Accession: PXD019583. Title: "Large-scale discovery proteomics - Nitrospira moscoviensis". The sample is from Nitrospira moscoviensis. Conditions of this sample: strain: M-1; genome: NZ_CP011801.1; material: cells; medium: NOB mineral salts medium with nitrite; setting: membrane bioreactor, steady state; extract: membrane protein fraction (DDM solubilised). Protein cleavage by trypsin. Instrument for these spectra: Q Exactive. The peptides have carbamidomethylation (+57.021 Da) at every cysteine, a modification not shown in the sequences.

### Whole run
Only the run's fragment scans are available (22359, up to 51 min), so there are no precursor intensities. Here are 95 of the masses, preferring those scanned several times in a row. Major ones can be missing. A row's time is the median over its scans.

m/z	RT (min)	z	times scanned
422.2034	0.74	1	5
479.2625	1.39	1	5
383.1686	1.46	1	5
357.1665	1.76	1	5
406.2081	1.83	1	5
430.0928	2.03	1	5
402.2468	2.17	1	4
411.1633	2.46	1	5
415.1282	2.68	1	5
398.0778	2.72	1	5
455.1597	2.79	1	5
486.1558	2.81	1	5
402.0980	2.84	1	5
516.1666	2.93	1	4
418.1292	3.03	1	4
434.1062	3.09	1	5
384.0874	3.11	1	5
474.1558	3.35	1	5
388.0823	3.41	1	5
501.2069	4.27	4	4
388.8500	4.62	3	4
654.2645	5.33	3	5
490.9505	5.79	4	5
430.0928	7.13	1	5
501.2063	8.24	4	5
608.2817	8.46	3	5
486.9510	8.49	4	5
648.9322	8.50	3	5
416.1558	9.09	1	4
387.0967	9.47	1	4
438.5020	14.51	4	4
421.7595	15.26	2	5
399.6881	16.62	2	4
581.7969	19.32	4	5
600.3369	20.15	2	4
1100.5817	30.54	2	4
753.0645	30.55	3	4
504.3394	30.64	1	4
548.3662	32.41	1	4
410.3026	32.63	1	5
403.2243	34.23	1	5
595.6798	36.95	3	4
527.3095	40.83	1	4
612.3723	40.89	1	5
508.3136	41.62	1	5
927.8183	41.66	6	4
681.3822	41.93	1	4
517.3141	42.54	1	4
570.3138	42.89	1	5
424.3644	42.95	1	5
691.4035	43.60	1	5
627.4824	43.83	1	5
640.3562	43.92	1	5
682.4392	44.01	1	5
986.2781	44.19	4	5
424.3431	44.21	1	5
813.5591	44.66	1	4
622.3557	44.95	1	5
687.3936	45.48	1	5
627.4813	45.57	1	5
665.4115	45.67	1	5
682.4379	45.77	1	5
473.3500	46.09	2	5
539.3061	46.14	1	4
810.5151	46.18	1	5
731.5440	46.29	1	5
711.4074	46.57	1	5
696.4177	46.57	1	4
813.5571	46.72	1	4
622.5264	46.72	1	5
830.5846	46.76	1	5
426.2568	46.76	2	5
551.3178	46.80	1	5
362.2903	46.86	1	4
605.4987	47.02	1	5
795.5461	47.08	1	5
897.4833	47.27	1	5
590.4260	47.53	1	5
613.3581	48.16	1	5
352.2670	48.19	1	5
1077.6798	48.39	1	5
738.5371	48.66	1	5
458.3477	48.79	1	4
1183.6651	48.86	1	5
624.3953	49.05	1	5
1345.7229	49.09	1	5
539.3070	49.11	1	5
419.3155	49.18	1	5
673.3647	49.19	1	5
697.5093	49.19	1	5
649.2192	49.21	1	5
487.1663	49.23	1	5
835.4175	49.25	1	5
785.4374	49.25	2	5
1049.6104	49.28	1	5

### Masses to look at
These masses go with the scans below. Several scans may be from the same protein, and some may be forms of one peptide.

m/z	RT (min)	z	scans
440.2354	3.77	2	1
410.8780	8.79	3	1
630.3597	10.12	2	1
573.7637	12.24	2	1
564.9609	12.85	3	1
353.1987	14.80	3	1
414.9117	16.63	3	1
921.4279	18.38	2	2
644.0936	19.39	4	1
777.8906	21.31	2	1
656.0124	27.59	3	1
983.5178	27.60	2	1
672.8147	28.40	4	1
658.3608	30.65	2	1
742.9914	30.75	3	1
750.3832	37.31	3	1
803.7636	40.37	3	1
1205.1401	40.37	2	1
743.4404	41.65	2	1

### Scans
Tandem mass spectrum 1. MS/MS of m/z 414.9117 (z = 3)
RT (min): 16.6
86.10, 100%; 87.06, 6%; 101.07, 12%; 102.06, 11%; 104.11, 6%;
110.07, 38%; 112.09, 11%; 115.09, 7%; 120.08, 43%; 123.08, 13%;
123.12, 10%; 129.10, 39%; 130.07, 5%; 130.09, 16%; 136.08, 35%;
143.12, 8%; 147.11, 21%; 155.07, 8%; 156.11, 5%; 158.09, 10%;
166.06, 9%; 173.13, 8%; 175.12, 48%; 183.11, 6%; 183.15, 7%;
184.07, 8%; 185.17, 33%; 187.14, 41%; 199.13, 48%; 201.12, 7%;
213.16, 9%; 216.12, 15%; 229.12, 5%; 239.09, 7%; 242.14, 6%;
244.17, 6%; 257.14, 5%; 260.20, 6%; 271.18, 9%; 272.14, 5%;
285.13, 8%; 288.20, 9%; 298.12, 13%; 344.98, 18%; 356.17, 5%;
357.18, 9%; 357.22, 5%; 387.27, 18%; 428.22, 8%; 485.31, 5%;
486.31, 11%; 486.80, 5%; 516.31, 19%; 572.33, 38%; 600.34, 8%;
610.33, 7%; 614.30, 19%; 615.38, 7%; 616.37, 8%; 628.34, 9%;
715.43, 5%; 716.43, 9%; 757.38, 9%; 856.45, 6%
Matched peaks: {"y1 +R": 175.12, "y2 +L": 288.20, "y3 +V": 387.27, "y4 +E": 516.31, "y5 +V": 615.38, "y6 +T": 716.43, "y8++ +RV": 486.31, "y10++ +GD": 572.33, "b4": 428.22, "b6 +VT": 628.34, "b8 +VE": 856.45, "y1-NH3": 158.09, "y2-NH3": 271.18, "b6-H2O": 610.33, "a2": 129.10, "a6": 600.34, "immonium L/I": 86.10, "immonium E": 102.06, "immonium R-NH3": 112.09}
Shortlist:
* VGDRVTVEVLR 0.99

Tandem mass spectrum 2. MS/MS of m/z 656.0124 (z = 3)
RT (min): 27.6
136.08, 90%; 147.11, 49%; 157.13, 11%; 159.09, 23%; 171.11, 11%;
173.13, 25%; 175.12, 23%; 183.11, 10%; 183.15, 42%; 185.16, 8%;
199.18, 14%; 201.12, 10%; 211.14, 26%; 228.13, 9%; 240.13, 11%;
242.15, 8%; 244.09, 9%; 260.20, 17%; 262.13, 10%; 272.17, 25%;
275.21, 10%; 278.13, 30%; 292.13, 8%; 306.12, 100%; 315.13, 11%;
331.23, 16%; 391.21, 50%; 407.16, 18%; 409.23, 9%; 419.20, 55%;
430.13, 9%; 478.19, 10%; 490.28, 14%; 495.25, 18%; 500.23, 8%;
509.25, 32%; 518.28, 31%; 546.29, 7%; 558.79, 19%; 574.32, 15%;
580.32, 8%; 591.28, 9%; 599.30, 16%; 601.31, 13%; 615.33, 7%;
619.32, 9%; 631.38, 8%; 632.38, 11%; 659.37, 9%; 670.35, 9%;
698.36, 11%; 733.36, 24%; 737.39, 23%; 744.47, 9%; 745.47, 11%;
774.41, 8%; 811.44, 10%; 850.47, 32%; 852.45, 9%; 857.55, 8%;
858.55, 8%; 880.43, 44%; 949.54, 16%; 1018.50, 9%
Matched peaks: {"y1 +K": 147.11, "y2 +I": 260.20, "y3 +A": 331.23, "y6 +GAD": 574.32, "y7 +Y": 737.39, "y8 +I": 850.47, "y9 +V": 949.54, "y14++": 774.41, "b3 +[-17.0265]-QGH": 306.12, "b4 +I": 419.20, "b5 +V": 518.28, "b6 +T": 619.32, "b7 +N": 733.36, "b8 +F": 880.43, "b9++ +H": 509.25, "b10++ +V": 558.79, "b11++ +I": 615.33, "b6-H2O": 601.31, "a3": 278.13, "a4": 391.21, "a5": 490.28, "int(VT-CO)": 173.13, "int(VT-H2O)": 183.11, "int(VT)": 201.12, "int(GAD)": 244.09, "int(YGA)": 292.13, "int(GADA)": 315.13, "int(YGAD)": 407.16, "immonium Y": 136.08}
Shortlist:
* [-17.0265]-QGHIVTNFHVIYGADAIK 0.99

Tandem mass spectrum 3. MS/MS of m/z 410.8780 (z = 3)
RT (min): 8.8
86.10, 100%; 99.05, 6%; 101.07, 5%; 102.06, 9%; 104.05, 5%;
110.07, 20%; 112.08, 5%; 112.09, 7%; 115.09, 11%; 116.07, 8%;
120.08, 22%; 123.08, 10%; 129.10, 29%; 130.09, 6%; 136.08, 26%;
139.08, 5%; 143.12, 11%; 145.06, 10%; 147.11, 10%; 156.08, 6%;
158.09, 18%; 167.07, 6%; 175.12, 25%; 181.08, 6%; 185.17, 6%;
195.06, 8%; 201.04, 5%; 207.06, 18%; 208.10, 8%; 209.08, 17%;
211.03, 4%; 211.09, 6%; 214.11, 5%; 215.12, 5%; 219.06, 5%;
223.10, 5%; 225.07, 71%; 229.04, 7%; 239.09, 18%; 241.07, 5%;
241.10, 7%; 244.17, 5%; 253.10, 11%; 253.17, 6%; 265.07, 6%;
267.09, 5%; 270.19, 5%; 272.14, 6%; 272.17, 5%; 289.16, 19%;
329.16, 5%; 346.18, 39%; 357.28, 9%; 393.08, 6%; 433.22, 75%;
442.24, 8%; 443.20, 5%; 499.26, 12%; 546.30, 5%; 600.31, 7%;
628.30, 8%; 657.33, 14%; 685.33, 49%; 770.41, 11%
Matched peaks: {"y1 +R": 175.12, "y3 +GG": 289.16, "y4 +G": 346.18, "y5 +S": 433.22, "y6 +L": 546.30, "b2 +LR": 270.19, "b4 +GD": 442.24, "b5 +G": 499.26, "b6 +E": 628.30, "b7 +G": 685.33, "y1-NH3": 158.09, "y2-NH3": 215.12, "y3-NH3": 272.14, "y4-NH3": 329.16, "b2-NH3": 253.17, "a6": 600.31, "a7": 657.33, "int(SG)": 145.06, "immonium L/I": 86.10, "immonium E": 102.06, "immonium R-NH3": 112.09}
Shortlist:
* LRGDGEGLSGGGR 0.99

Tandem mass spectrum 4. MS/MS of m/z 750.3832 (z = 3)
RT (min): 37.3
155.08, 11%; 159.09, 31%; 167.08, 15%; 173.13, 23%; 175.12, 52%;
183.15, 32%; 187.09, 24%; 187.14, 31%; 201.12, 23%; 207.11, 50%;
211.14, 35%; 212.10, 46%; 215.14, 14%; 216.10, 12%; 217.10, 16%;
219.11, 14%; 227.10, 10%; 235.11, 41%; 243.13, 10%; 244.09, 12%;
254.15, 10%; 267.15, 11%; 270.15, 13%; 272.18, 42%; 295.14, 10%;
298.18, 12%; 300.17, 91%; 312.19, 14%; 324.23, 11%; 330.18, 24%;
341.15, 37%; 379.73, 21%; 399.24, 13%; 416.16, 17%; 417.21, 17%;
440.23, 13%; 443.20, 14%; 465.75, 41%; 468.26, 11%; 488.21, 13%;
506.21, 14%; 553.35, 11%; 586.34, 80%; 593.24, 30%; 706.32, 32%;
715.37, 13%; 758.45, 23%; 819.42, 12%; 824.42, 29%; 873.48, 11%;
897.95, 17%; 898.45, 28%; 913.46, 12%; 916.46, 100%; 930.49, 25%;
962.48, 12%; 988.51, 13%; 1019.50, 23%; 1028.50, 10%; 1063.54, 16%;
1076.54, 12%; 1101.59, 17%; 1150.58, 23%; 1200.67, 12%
Matched peaks: {"y1 +R": 175.12, "y5": 758.45, "y5++": 379.73, "y7 +GD": 930.49, "y7++": 465.75, "y12++": 715.37, "y14++ +FA": 824.42, "y15++ +F": 897.95, "y16++ +E": 962.48, "y17++ +N": 1019.50, "b2 +IP": 211.14, "b7": 819.42, "y7-NH3": 913.46, "y8-NH3": 1028.50, "a2": 183.15, "int(ADG)": 244.09, "int(PNE)": 341.15, "int(PNEF)": 488.21, "int(PNEFFA)": 706.32, "immonium W": 159.09, "y15++ iso1": 898.45}
Shortlist:
* IPNEFFAALEADGDWQLRR isolated at M+1 0.99

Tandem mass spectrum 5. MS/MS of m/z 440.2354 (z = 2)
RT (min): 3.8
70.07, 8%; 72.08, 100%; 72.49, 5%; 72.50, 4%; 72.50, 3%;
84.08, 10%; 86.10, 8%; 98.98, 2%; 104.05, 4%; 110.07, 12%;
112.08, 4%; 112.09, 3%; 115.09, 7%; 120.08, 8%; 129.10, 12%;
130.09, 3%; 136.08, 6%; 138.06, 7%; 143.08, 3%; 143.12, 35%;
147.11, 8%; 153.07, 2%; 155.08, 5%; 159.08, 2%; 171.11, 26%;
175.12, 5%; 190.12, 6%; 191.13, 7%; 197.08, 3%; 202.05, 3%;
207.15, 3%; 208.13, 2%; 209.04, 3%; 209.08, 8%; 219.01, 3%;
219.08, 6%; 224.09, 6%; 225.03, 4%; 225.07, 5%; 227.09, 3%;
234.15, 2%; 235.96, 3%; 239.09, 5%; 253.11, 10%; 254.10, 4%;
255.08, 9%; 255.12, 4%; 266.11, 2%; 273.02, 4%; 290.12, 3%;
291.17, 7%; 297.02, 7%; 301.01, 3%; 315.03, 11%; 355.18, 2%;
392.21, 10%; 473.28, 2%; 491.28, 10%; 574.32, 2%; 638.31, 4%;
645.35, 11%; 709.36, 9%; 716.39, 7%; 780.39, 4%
Matched peaks: {"y1 +K": 147.11, "y2 +S": 234.15, "y3 +G": 291.17, "y4 +T": 392.21, "y5 +V": 491.28, "y7 +AM[+15.9949]": 709.36, "y7++": 355.18, "y8 +A": 780.39, "b2 +VA": 171.11, "y1-H2O": 129.10, "y1-NH3": 130.09, "y5-H2O": 473.28, "y7-CH4SO": 645.35, "y8-CH4SO": 716.39, "a2": 143.12, "int(AA-CO)": 115.09, "int(AA)": 143.08, "int(TG)": 159.08, "int(AM[+15.9949])": 219.08, "int(AAM[+15.9949])": 290.12, "immonium V": 72.08, "immonium K-NH3": 84.08, "immonium M": 104.05}
Shortlist:
* VAAM[+15.9949]VTGSK 0.99

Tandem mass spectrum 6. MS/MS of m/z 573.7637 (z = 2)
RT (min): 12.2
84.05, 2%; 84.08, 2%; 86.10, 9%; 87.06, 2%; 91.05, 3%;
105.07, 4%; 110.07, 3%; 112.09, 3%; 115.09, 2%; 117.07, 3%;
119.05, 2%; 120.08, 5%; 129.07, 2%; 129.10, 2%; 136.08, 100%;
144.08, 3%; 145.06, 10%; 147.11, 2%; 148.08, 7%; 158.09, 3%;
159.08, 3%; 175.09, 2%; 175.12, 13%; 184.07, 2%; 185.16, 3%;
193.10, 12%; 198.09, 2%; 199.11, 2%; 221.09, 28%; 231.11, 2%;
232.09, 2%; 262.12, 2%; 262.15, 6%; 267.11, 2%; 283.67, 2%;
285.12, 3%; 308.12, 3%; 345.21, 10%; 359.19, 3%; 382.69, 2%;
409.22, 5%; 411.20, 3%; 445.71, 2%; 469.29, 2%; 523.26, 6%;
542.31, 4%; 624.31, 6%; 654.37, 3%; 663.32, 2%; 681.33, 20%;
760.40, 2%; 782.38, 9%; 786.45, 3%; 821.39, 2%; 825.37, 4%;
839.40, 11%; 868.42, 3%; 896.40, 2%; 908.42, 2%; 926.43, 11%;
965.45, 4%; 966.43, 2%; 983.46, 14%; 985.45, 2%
Matched peaks: {"y1 +R": 175.12, "y2 +S": 262.15, "y3 +F": 409.22, "y4 +N": 523.26, "y5 +T": 624.31, "y6 +G": 681.33, "y7 +T": 782.38, "y8 +G": 839.40, "y9 +S": 926.43, "y10 +G": 983.46, "b2 +YG": 221.09, "b3 +S": 308.12, "y1-NH3": 158.09, "y6-H2O": 663.32, "y7-H2O++": 382.69, "y8-H2O": 821.39, "y8-H2O++": 411.20, "y9-H2O": 908.42, "y10-H2O": 965.45, "y10-NH3": 966.43, "a2": 193.10, "int(GS-CO)": 117.07, "int(GS)": 145.06, "int(GT)": 159.08, "int(NF)": 262.12, "immonium N": 87.06, "immonium R-NH3": 112.09, "immonium F": 120.08, "immonium Y": 136.08}
Shortlist:
* YGSGTGTNFSR 0.99

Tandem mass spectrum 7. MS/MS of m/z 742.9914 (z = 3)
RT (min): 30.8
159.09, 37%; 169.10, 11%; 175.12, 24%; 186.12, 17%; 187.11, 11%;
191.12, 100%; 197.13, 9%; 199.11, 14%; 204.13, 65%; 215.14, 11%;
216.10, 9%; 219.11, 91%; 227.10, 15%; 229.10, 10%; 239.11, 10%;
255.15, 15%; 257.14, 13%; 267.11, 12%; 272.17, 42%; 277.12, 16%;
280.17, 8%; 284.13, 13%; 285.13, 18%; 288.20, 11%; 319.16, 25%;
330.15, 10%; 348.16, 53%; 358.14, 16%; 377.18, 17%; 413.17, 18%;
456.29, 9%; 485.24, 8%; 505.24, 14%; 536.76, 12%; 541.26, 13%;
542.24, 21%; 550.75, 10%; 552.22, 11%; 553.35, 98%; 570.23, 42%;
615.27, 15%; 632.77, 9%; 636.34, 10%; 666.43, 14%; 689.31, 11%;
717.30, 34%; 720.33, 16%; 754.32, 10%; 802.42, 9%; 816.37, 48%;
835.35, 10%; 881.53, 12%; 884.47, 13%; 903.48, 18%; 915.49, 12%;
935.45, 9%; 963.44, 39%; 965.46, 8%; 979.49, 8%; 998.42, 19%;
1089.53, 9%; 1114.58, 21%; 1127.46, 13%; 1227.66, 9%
Matched peaks: {"y2 +GK": 204.13, "y3 +D": 319.16, "y4 +W": 505.24, "y6 +TN": 720.33, "y7 +D": 835.35, "y8 +Y": 998.42, "y9 +E": 1127.46, "y10++ +H": 632.77, "b5": 570.23, "b6 +F": 717.30, "b7 +V": 816.37, "b8 +F": 963.44, "b9++ +H": 550.75, "b10++ +E": 615.27, "b12++ +YD": 754.32, "y2-H2O": 186.12, "y2-NH3": 187.11, "b5-H2O": 552.22, "b9-NH3++": 542.24, "a6": 689.31, "a8": 935.45, "immonium W": 159.09}
Shortlist:
* [-17.0265]-QGYTHFVFHEYDTNWDGK 0.99

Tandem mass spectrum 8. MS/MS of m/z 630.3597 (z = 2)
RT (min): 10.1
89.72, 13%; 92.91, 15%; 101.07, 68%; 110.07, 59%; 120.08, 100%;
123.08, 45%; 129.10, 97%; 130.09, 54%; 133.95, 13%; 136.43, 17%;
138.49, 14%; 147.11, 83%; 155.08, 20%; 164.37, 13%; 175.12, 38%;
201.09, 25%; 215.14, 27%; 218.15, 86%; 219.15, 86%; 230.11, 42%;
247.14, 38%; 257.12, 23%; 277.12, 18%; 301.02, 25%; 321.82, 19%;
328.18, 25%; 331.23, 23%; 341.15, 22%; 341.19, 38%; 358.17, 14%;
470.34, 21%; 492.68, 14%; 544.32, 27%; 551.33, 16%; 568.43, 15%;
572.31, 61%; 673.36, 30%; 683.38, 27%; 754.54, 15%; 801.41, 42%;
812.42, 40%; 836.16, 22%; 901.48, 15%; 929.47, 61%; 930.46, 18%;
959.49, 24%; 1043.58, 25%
Matched peaks: {"y1 +K": 147.11, "y2 +A": 218.15, "y3 +L": 331.23, "b6": 572.31, "b7 +T": 673.36, "b8 +Q": 801.41, "b9 +Q": 929.47, "y1-H2O": 129.10, "y1-NH3": 130.09, "b7-H2O++": 328.18, "a6": 544.32, "a9": 901.48, "int(TQQ)": 358.17, "immonium Q": 101.07}
Shortlist:
* RGGSTITQQLAK 0.99

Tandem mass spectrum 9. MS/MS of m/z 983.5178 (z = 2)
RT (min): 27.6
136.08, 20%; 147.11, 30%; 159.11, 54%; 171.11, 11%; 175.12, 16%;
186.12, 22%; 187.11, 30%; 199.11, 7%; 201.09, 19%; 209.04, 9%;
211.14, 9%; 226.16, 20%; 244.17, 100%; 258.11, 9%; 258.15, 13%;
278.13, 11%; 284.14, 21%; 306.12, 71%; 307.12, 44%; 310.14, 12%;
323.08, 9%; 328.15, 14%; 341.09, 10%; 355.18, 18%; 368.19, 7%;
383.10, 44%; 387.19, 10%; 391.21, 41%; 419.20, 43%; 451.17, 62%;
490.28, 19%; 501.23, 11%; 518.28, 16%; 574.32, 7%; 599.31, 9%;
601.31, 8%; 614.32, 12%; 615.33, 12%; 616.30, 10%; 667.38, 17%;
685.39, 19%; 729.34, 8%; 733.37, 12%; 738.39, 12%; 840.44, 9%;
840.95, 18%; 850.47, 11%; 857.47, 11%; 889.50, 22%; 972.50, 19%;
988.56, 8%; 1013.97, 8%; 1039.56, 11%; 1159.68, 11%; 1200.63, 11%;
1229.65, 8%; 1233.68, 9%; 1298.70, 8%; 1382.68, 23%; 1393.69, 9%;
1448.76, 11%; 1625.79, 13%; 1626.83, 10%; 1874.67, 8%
Same neutral mass as scan 2, in a different charge state and at about the same time. The peaks in common include that scan's b3, b4, b5, b7, b11++, y1, y6 and y8.
Matched peaks: {"y1 +K": 147.11, "y6": 574.32, "y8 +IY": 850.47, "y11 +FHV": 1233.68, "y13 +TN": 1448.76, "b3 +[-17.0265]-QGH": 306.12, "b4 +I": 419.20, "b5 +V": 518.28, "b7 +TN": 733.37, "b11": 1229.65, "b11++": 615.33, "b6-H2O": 601.31, "a3": 278.13, "a4": 391.21, "a5": 490.28, "int(ADA)": 258.11, "immonium Y": 136.08}
Shortlist:
* [-17.0265]-QGHIVTNFHVIYGADAIK 0.90

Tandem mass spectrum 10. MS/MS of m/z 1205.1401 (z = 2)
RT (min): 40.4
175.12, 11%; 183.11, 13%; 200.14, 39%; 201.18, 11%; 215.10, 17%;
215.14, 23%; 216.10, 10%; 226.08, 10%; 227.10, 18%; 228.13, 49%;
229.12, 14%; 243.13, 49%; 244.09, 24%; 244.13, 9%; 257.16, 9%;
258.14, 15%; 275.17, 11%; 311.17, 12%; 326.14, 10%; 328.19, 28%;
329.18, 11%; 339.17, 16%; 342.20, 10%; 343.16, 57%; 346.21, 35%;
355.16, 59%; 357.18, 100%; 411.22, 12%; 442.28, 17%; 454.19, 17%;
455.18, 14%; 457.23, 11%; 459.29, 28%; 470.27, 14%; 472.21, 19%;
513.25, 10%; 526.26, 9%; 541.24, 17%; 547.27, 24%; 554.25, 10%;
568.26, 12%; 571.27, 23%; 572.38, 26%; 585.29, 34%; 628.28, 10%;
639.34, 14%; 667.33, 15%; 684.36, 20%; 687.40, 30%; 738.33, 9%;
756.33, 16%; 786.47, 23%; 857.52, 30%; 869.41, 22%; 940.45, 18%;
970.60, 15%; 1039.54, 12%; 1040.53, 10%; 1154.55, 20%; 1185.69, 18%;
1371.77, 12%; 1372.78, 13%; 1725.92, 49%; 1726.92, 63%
Matched peaks: {"y2 +QK": 275.17, "y3 +A": 346.21, "y4 +L": 459.29, "y5 +I": 572.38, "y6 +D": 687.40, "y7 +V": 786.47, "y8 +A": 857.52, "y9 +L": 970.60, "y11 +SQ": 1185.69, "y12 +W": 1371.77, "y15 +PEQ": 1725.92, "b2 +LE": 243.13, "b3 +N": 357.18, "b4 +I": 470.27, "b5 +D": 585.29, "b6 +V": 684.36, "y2-H2O": 257.16, "y2-NH3": 258.14, "b3-H2O": 339.17, "b5-NH3": 568.26, "b6-NH3": 667.33, "a2": 215.14, "a3": 329.18, "int(NI-CO)": 200.14, "int(DV)": 215.10, "int(SQ)": 216.10, "int(EN-H2O)": 226.08, "int(PE)": 227.10, "int(NI)": 228.13, "int(ID)": 229.12, "int(EN)": 244.09, "int(IDV)": 328.19, "int(DIL)": 342.20, "int(NID)": 343.16, "int(PEQ)": 355.16, "int(ENID)": 472.21, "int(PEQWS)": 628.28, "int(PEQWSQ)": 756.33, "y12 iso1": 1372.78, "y15 iso1": 1726.92}
Shortlist:
* LENIDVPEQWSQLAVDILAQK 0.99

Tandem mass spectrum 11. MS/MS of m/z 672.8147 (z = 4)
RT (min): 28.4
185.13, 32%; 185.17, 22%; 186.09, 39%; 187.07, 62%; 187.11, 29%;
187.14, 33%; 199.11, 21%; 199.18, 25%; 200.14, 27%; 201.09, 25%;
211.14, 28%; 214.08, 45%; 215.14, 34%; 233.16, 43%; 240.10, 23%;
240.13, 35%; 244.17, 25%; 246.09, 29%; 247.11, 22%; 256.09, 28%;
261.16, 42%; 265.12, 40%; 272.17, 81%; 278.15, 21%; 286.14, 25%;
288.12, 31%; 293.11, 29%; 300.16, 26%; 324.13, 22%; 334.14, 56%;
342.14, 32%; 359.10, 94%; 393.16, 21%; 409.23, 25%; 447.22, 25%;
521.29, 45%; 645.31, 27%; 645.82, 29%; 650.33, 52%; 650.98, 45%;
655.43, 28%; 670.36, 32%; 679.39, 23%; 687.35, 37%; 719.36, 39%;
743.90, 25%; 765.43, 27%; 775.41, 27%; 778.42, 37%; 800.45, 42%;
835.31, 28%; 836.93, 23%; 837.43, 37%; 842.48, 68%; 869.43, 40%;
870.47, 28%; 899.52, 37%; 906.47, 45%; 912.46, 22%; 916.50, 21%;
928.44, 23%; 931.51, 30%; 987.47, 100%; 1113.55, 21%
Matched peaks: {"y5": 521.29, "y6 +E": 650.33, "y7 +K": 778.42, "y11++": 645.82, "y12++ +F": 719.36, "b3 +TGE": 288.12, "y10-CH4SO": 1113.55, "y12-CH4SO++": 687.35, "b8-H2O": 835.31}
Shortlist:
* TGEYEDGTVGEIFLDM[+15.9949]HKEGAAFR 0.90

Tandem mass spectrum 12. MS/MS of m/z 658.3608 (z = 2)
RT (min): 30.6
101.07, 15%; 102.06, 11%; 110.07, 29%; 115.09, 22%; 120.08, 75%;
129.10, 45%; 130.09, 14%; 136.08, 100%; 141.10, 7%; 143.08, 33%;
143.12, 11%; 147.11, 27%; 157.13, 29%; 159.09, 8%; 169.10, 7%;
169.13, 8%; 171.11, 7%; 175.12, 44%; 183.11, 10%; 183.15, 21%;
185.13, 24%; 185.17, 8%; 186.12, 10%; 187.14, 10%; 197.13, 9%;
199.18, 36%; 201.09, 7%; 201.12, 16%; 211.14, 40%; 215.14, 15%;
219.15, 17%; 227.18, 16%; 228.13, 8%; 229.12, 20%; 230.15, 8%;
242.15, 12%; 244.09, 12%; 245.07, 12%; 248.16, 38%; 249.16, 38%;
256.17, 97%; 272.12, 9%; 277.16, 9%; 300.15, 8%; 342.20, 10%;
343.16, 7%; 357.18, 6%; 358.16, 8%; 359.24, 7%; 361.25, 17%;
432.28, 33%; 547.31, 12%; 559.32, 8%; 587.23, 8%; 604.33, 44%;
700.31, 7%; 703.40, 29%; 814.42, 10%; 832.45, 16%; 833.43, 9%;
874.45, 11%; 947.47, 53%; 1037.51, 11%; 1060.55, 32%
Matched peaks: {"y1 +K": 147.11, "y2 +T": 248.16, "y3 +L": 361.25, "y4 +A": 432.28, "y5 +D": 547.31, "y6 +G": 604.33, "y7 +V": 703.40, "y8 +E": 832.45, "y9 +D": 947.47, "y10 +L": 1060.55, "b2 +AA": 143.08, "b3 +I": 256.17, "y1-H2O": 129.10, "y1-NH3": 130.09, "y2-H2O": 230.15, "a2": 115.09, "int(GDA)": 244.09, "int(VGD)": 272.12, "int(DAL)": 300.15, "int(ILD)": 342.20, "int(VGDA)": 343.16, "int(GDAL)": 357.18, "int(LDE)": 358.16, "immonium E": 102.06}
Shortlist:
* AAILDEVGDALTK 0.99

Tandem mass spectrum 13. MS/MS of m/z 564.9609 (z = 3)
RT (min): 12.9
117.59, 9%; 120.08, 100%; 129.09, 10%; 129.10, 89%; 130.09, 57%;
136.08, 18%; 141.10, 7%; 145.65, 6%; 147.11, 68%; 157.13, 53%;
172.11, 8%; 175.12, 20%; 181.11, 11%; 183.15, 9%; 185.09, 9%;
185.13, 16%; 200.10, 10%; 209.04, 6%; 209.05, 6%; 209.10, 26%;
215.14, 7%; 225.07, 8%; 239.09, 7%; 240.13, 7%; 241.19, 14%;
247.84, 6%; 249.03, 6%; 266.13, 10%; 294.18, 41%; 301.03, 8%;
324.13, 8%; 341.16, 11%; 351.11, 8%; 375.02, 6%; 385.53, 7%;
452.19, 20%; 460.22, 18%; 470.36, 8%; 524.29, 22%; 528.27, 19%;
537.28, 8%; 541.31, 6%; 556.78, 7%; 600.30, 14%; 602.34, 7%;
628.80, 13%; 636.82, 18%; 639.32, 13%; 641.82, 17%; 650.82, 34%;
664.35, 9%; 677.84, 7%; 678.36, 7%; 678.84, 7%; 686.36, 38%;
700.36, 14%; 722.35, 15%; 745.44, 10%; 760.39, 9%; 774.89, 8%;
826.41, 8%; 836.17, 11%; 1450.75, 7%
Matched peaks: {"y1 +K": 147.11, "y2 +F": 294.18, "b4": 460.22, "b9++": 528.27, "b11++ +GS": 600.30, "b12++ +T": 650.82, "b13++ +V": 700.36, "y1-H2O": 129.10, "y1-NH3": 130.09, "b12-H2O++": 641.82, "immonium F": 120.08}
Shortlist:
* RSSEIRNPDGSTVFK 0.99

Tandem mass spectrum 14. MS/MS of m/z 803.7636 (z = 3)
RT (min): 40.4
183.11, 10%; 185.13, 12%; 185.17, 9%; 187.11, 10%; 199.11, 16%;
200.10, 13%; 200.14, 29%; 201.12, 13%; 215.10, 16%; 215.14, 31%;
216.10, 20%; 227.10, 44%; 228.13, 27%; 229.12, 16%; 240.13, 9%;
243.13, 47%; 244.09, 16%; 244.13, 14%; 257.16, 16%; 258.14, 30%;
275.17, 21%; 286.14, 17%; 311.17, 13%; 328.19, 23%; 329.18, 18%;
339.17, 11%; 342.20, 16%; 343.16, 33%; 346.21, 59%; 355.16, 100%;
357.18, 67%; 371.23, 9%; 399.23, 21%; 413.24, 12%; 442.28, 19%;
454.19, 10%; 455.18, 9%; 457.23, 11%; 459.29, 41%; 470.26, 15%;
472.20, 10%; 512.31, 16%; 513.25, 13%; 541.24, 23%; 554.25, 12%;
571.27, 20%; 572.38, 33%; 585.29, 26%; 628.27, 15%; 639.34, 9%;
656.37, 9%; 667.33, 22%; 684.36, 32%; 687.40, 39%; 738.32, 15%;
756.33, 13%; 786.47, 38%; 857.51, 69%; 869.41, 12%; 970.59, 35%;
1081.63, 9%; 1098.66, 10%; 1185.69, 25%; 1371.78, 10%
Same neutral mass as scan 10, in a different charge state and at about the same time. Shared peaks include scan 10's y3, y4, y5, y6, y7, y8, y9 and y11.
Matched peaks: {"y2 +QK": 275.17, "y3 +A": 346.21, "y4 +L": 459.29, "y5 +I": 572.38, "y6 +D": 687.40, "y7 +V": 786.47, "y8 +A": 857.51, "y9 +L": 970.59, "y10 +Q": 1098.66, "y11 +S": 1185.69, "b2 +LE": 243.13, "b3 +N": 357.18, "b4 +I": 470.26, "b5 +D": 585.29, "b6 +V": 684.36, "y2-H2O": 257.16, "y2-NH3": 258.14, "y10-NH3": 1081.63, "b3-H2O": 339.17, "b6-NH3": 667.33, "a2": 215.14, "a3": 329.18, "int(LA)": 185.13, "int(DV-CO)": 187.11, "int(PE-CO)": 199.11, "int(AQ)": 200.10, "int(NI-CO)": 200.14, "int(ID-CO)": 201.12, "int(DV)": 215.10, "int(SQ)": 216.10, "int(PE)": 227.10, "int(NI)": 228.13, "int(ID)": 229.12, "int(EN)": 244.09, "int(AVD)": 286.14, "int(IDV)": 328.19, "int(DIL)": 342.20, "int(NID)": 343.16, "int(PEQ)": 355.16, "int(LAVD)": 399.23, "int(DILA)": 413.24, "int(ENID)": 472.20, "int(PEQW)": 541.24, "int(PEQWS)": 628.27, "int(PEQWSQ)": 756.33}
Shortlist:
* LENIDVPEQWSQLAVDILAQK 0.99

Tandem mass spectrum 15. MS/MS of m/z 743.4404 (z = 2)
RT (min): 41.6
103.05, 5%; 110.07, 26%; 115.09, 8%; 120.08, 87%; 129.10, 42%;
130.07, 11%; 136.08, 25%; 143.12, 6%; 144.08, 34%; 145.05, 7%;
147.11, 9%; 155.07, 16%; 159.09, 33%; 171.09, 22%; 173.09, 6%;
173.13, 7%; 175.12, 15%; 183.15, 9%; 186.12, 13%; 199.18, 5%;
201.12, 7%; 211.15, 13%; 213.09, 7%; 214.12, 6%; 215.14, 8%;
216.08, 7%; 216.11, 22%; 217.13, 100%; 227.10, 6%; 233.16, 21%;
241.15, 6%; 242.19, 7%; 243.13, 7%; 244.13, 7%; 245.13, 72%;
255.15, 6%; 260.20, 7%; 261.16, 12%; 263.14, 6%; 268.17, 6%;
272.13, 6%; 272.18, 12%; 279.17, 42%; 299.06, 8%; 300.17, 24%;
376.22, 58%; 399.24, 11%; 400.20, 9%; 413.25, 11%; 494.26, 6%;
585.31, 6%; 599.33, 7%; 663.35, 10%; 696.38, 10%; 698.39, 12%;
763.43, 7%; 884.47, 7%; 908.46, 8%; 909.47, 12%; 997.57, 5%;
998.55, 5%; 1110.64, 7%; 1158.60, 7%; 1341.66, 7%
Matched peaks: {"y2 +FL": 279.17, "y3 +P": 376.22, "b2 +GK": 186.12, "b3 +N": 300.17, "b4 +V": 399.24, "b5 +W": 585.31, "b6 +L": 698.39, "b7 +W": 884.47, "b8 +L": 997.57, "b9 +L": 1110.64, "y2-H2O": 261.16, "a3": 272.18, "int(NVW)": 400.20, "int(LWL)": 413.25, "int(WLWL)": 599.33, "immonium F": 120.08, "immonium W": 159.09}
Shortlist:
* GKNVWLWLLPFL 0.99

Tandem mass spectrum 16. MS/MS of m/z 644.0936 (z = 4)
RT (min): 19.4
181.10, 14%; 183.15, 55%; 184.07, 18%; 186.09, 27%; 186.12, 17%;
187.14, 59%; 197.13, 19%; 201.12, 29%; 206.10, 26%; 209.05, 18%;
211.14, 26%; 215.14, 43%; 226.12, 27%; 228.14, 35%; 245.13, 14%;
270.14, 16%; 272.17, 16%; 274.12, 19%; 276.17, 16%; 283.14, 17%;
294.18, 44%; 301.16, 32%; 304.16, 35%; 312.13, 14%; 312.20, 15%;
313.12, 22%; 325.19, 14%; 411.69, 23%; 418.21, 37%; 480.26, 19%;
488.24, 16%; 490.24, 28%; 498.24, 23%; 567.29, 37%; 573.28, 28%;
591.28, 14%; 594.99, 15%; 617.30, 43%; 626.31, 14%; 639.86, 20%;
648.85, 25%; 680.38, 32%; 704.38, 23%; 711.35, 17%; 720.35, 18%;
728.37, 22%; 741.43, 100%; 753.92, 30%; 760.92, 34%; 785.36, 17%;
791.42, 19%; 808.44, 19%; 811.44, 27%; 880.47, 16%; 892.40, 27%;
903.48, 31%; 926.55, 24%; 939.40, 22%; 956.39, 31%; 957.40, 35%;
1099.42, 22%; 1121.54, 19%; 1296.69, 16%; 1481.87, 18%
Matched peaks: {"y2 +ER": 304.16, "y3++ +G": 181.10, "y4 +G": 418.21, "y7 +PLL": 741.43, "y9 +GK": 926.55, "y13": 1296.69, "y13++": 648.85, "y15++ +PL": 753.92, "y18++ +NGQ": 903.48, "b3 +AGV": 228.14, "b4 +P": 325.19, "b12-H2O++": 573.28, "int(GQP)": 283.14, "int(PLT-H2O)": 294.18, "int(PLT)": 312.20}
Shortlist:
* AGVPQKDANGQPLTGPDGKPLLGGER isolated at M+1 0.75
* AGVPQKDAN[+0.9840]GQPLTGPDGKPLLGGER 0.15
The extra dalton could be deamidation or an isotope peak.

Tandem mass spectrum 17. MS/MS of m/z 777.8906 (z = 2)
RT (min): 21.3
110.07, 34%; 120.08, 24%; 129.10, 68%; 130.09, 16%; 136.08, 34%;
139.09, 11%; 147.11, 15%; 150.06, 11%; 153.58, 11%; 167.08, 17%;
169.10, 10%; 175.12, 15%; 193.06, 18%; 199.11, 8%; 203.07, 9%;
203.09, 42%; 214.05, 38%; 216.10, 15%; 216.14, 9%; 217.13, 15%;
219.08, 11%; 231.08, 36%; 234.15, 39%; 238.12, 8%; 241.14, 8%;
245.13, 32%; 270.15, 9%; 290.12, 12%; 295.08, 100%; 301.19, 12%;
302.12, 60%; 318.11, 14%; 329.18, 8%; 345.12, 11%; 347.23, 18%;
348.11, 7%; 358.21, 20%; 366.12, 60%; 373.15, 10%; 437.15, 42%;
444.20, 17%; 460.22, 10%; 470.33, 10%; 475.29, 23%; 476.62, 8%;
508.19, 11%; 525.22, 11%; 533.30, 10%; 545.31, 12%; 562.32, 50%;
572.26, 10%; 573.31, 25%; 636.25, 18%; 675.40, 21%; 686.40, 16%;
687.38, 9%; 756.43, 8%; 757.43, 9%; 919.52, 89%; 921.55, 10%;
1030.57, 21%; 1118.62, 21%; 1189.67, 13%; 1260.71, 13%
Matched peaks: {"y1 +K": 147.11, "y2 +S": 234.15, "y3 +I": 347.23, "y5 +GA": 475.29, "y6 +S": 562.32, "y7 +I": 675.40, "y9 +PF": 919.52, "y11 +AQ": 1118.62, "y12 +A": 1189.67, "y13 +A": 1260.71, "b2 +M[+15.9949]M[+15.9949]": 295.08, "b3 +A": 366.12, "b4 +A": 437.15, "b5 +A": 508.19, "b6 +Q": 636.25, "y1-H2O": 129.10, "y1-NH3": 130.09, "y2-H2O": 216.14, "b2-CH4SO": 231.08, "b3-CH4SO": 302.12, "b3-H2O": 348.11, "b4-CH4SO": 373.15, "b5-CH4SO": 444.20, "b6-CH4SO": 572.26, "int(SGA)": 216.10, "int(PF-CO)": 217.13, "int(M[+15.9949]A)": 219.08, "int(PF)": 245.13, "int(M[+15.9949]AA)": 290.12, "int(ISGA)": 329.18, "int(PFI)": 358.21, "int(PFISGA)": 573.31, "immonium F": 120.08}
Shortlist:
* M[+15.9949]M[+15.9949]AAAQPFISGAISK 0.99

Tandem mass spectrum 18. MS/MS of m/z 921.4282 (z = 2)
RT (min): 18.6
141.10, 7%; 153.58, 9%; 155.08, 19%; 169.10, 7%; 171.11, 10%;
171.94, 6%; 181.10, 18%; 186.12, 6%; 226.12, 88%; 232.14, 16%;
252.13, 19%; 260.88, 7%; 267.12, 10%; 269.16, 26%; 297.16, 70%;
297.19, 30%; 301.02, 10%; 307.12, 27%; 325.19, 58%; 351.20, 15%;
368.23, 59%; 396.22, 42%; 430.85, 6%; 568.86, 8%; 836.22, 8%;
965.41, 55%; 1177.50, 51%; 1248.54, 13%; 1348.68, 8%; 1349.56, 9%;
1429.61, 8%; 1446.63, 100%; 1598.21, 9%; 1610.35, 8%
Matched peaks: no assignments
Shortlist: no peptide assigned

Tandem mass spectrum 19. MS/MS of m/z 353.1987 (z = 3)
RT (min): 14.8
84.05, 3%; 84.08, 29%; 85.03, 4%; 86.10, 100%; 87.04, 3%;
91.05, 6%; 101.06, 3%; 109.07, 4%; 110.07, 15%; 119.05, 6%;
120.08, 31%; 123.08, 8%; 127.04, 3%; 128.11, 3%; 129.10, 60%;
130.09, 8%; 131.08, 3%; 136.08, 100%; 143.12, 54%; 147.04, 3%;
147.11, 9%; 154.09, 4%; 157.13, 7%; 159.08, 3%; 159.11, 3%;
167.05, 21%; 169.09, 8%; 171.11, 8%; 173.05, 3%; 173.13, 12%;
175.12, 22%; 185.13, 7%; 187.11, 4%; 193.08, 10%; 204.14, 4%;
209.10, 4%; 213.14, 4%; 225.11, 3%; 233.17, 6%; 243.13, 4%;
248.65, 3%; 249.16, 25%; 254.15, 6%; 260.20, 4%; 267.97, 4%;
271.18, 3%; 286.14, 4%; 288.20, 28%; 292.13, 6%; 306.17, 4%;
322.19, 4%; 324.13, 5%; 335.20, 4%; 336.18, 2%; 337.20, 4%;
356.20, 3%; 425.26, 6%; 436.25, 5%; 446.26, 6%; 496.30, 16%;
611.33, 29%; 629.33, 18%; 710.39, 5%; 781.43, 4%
Matched peaks: {"y1 +R": 175.12, "y2 +I": 288.20, "y3 +H": 425.26, "y3++": 213.14, "y4 +A": 496.30, "y4++": 248.65, "y5 +D": 611.33, "y5++": 306.17, "y6 +V": 710.39, "y7 +A": 781.43, "y2-NH3": 271.18, "a2": 249.16, "int(AV-CO)": 143.12, "int(IA-CO)": 157.13, "int(AV)": 171.11, "int(IA)": 185.13, "int(AH)": 209.10, "int(AVD)": 286.14, "int(AHI)": 322.19, "int(DAH)": 324.13, "immonium L/I": 86.10, "immonium H": 110.07, "immonium Y": 136.08}
Shortlist:
* YIAVDAHIR 0.99

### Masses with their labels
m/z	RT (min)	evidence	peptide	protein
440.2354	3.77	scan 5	VAAM[+15.9949]VTGSK	nrdJ
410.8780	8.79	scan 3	LRGDGEGLSGGGR	nrdJ
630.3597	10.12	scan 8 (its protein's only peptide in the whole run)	RGGSTITQQLAK	mtgA (rests on one peptide)
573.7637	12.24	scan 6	YGSGTGTNFSR	nrdJ
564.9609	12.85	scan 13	RSSEIRNPDGSTVFK	nrdJ
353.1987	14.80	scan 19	YIAVDAHIR	nrdJ
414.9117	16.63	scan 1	VGDRVTVEVLR	Peptidase S1C, HtrA family (A0A0K2G8P6)
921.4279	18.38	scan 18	not assigned	-
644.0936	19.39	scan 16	AGVPQKDANGQPLTGPDGKPLLGGER isolated at M+1 (uncertain)	nrdJ
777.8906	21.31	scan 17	M[+15.9949]M[+15.9949]AAAQPFISGAISK	nrdJ
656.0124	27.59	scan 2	[-17.0265]-QGHIVTNFHVIYGADAIK	Peptidase S1C, HtrA family (A0A0K2G8P6)
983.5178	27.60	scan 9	[-17.0265]-QGHIVTNFHVIYGADAIK	Peptidase S1C, HtrA family (A0A0K2G8P6)
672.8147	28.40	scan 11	TGEYEDGTVGEIFLDM[+15.9949]HKEGAAFR	nrdJ
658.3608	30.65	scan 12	AAILDEVGDALTK	Putative RNA polymerase-binding protein DksA (A0A0K2G7Q6)
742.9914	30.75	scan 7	[-17.0265]-QGYTHFVFHEYDTNWDGK	nrdJ
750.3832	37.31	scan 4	IPNEFFAALEADGDWQLRR isolated at M+1	nrdJ
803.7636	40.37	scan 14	LENIDVPEQWSQLAVDILAQK	nrdJ
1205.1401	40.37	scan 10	LENIDVPEQWSQLAVDILAQK	nrdJ
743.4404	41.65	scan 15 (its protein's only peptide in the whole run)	GKNVWLWLLPFL	Uncharacterized protein (A0A0K2GDN3) (rests on one peptide)

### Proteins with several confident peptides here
- Scans 1, 2 and 9: 2 peptides of Peptidase S1C, HtrA family (NITMOv2_0799, A0A0K2G8P6). These scans cover residues 102-119 and 347-357 of its 372 residues.
- Scans 3, 4, 5, 6, 7, 10, 11, 13, 14, 16, 17 and 19: 11 peptides of Vitamin B12-dependent ribonucleotide reductase (nrdJ, A0A0K2GCN6). These scans cover residues 23-58, 63-88, 211-234, 288-296, 356-373, 389-407, 844-867 and 968-991 of its 1176 residues.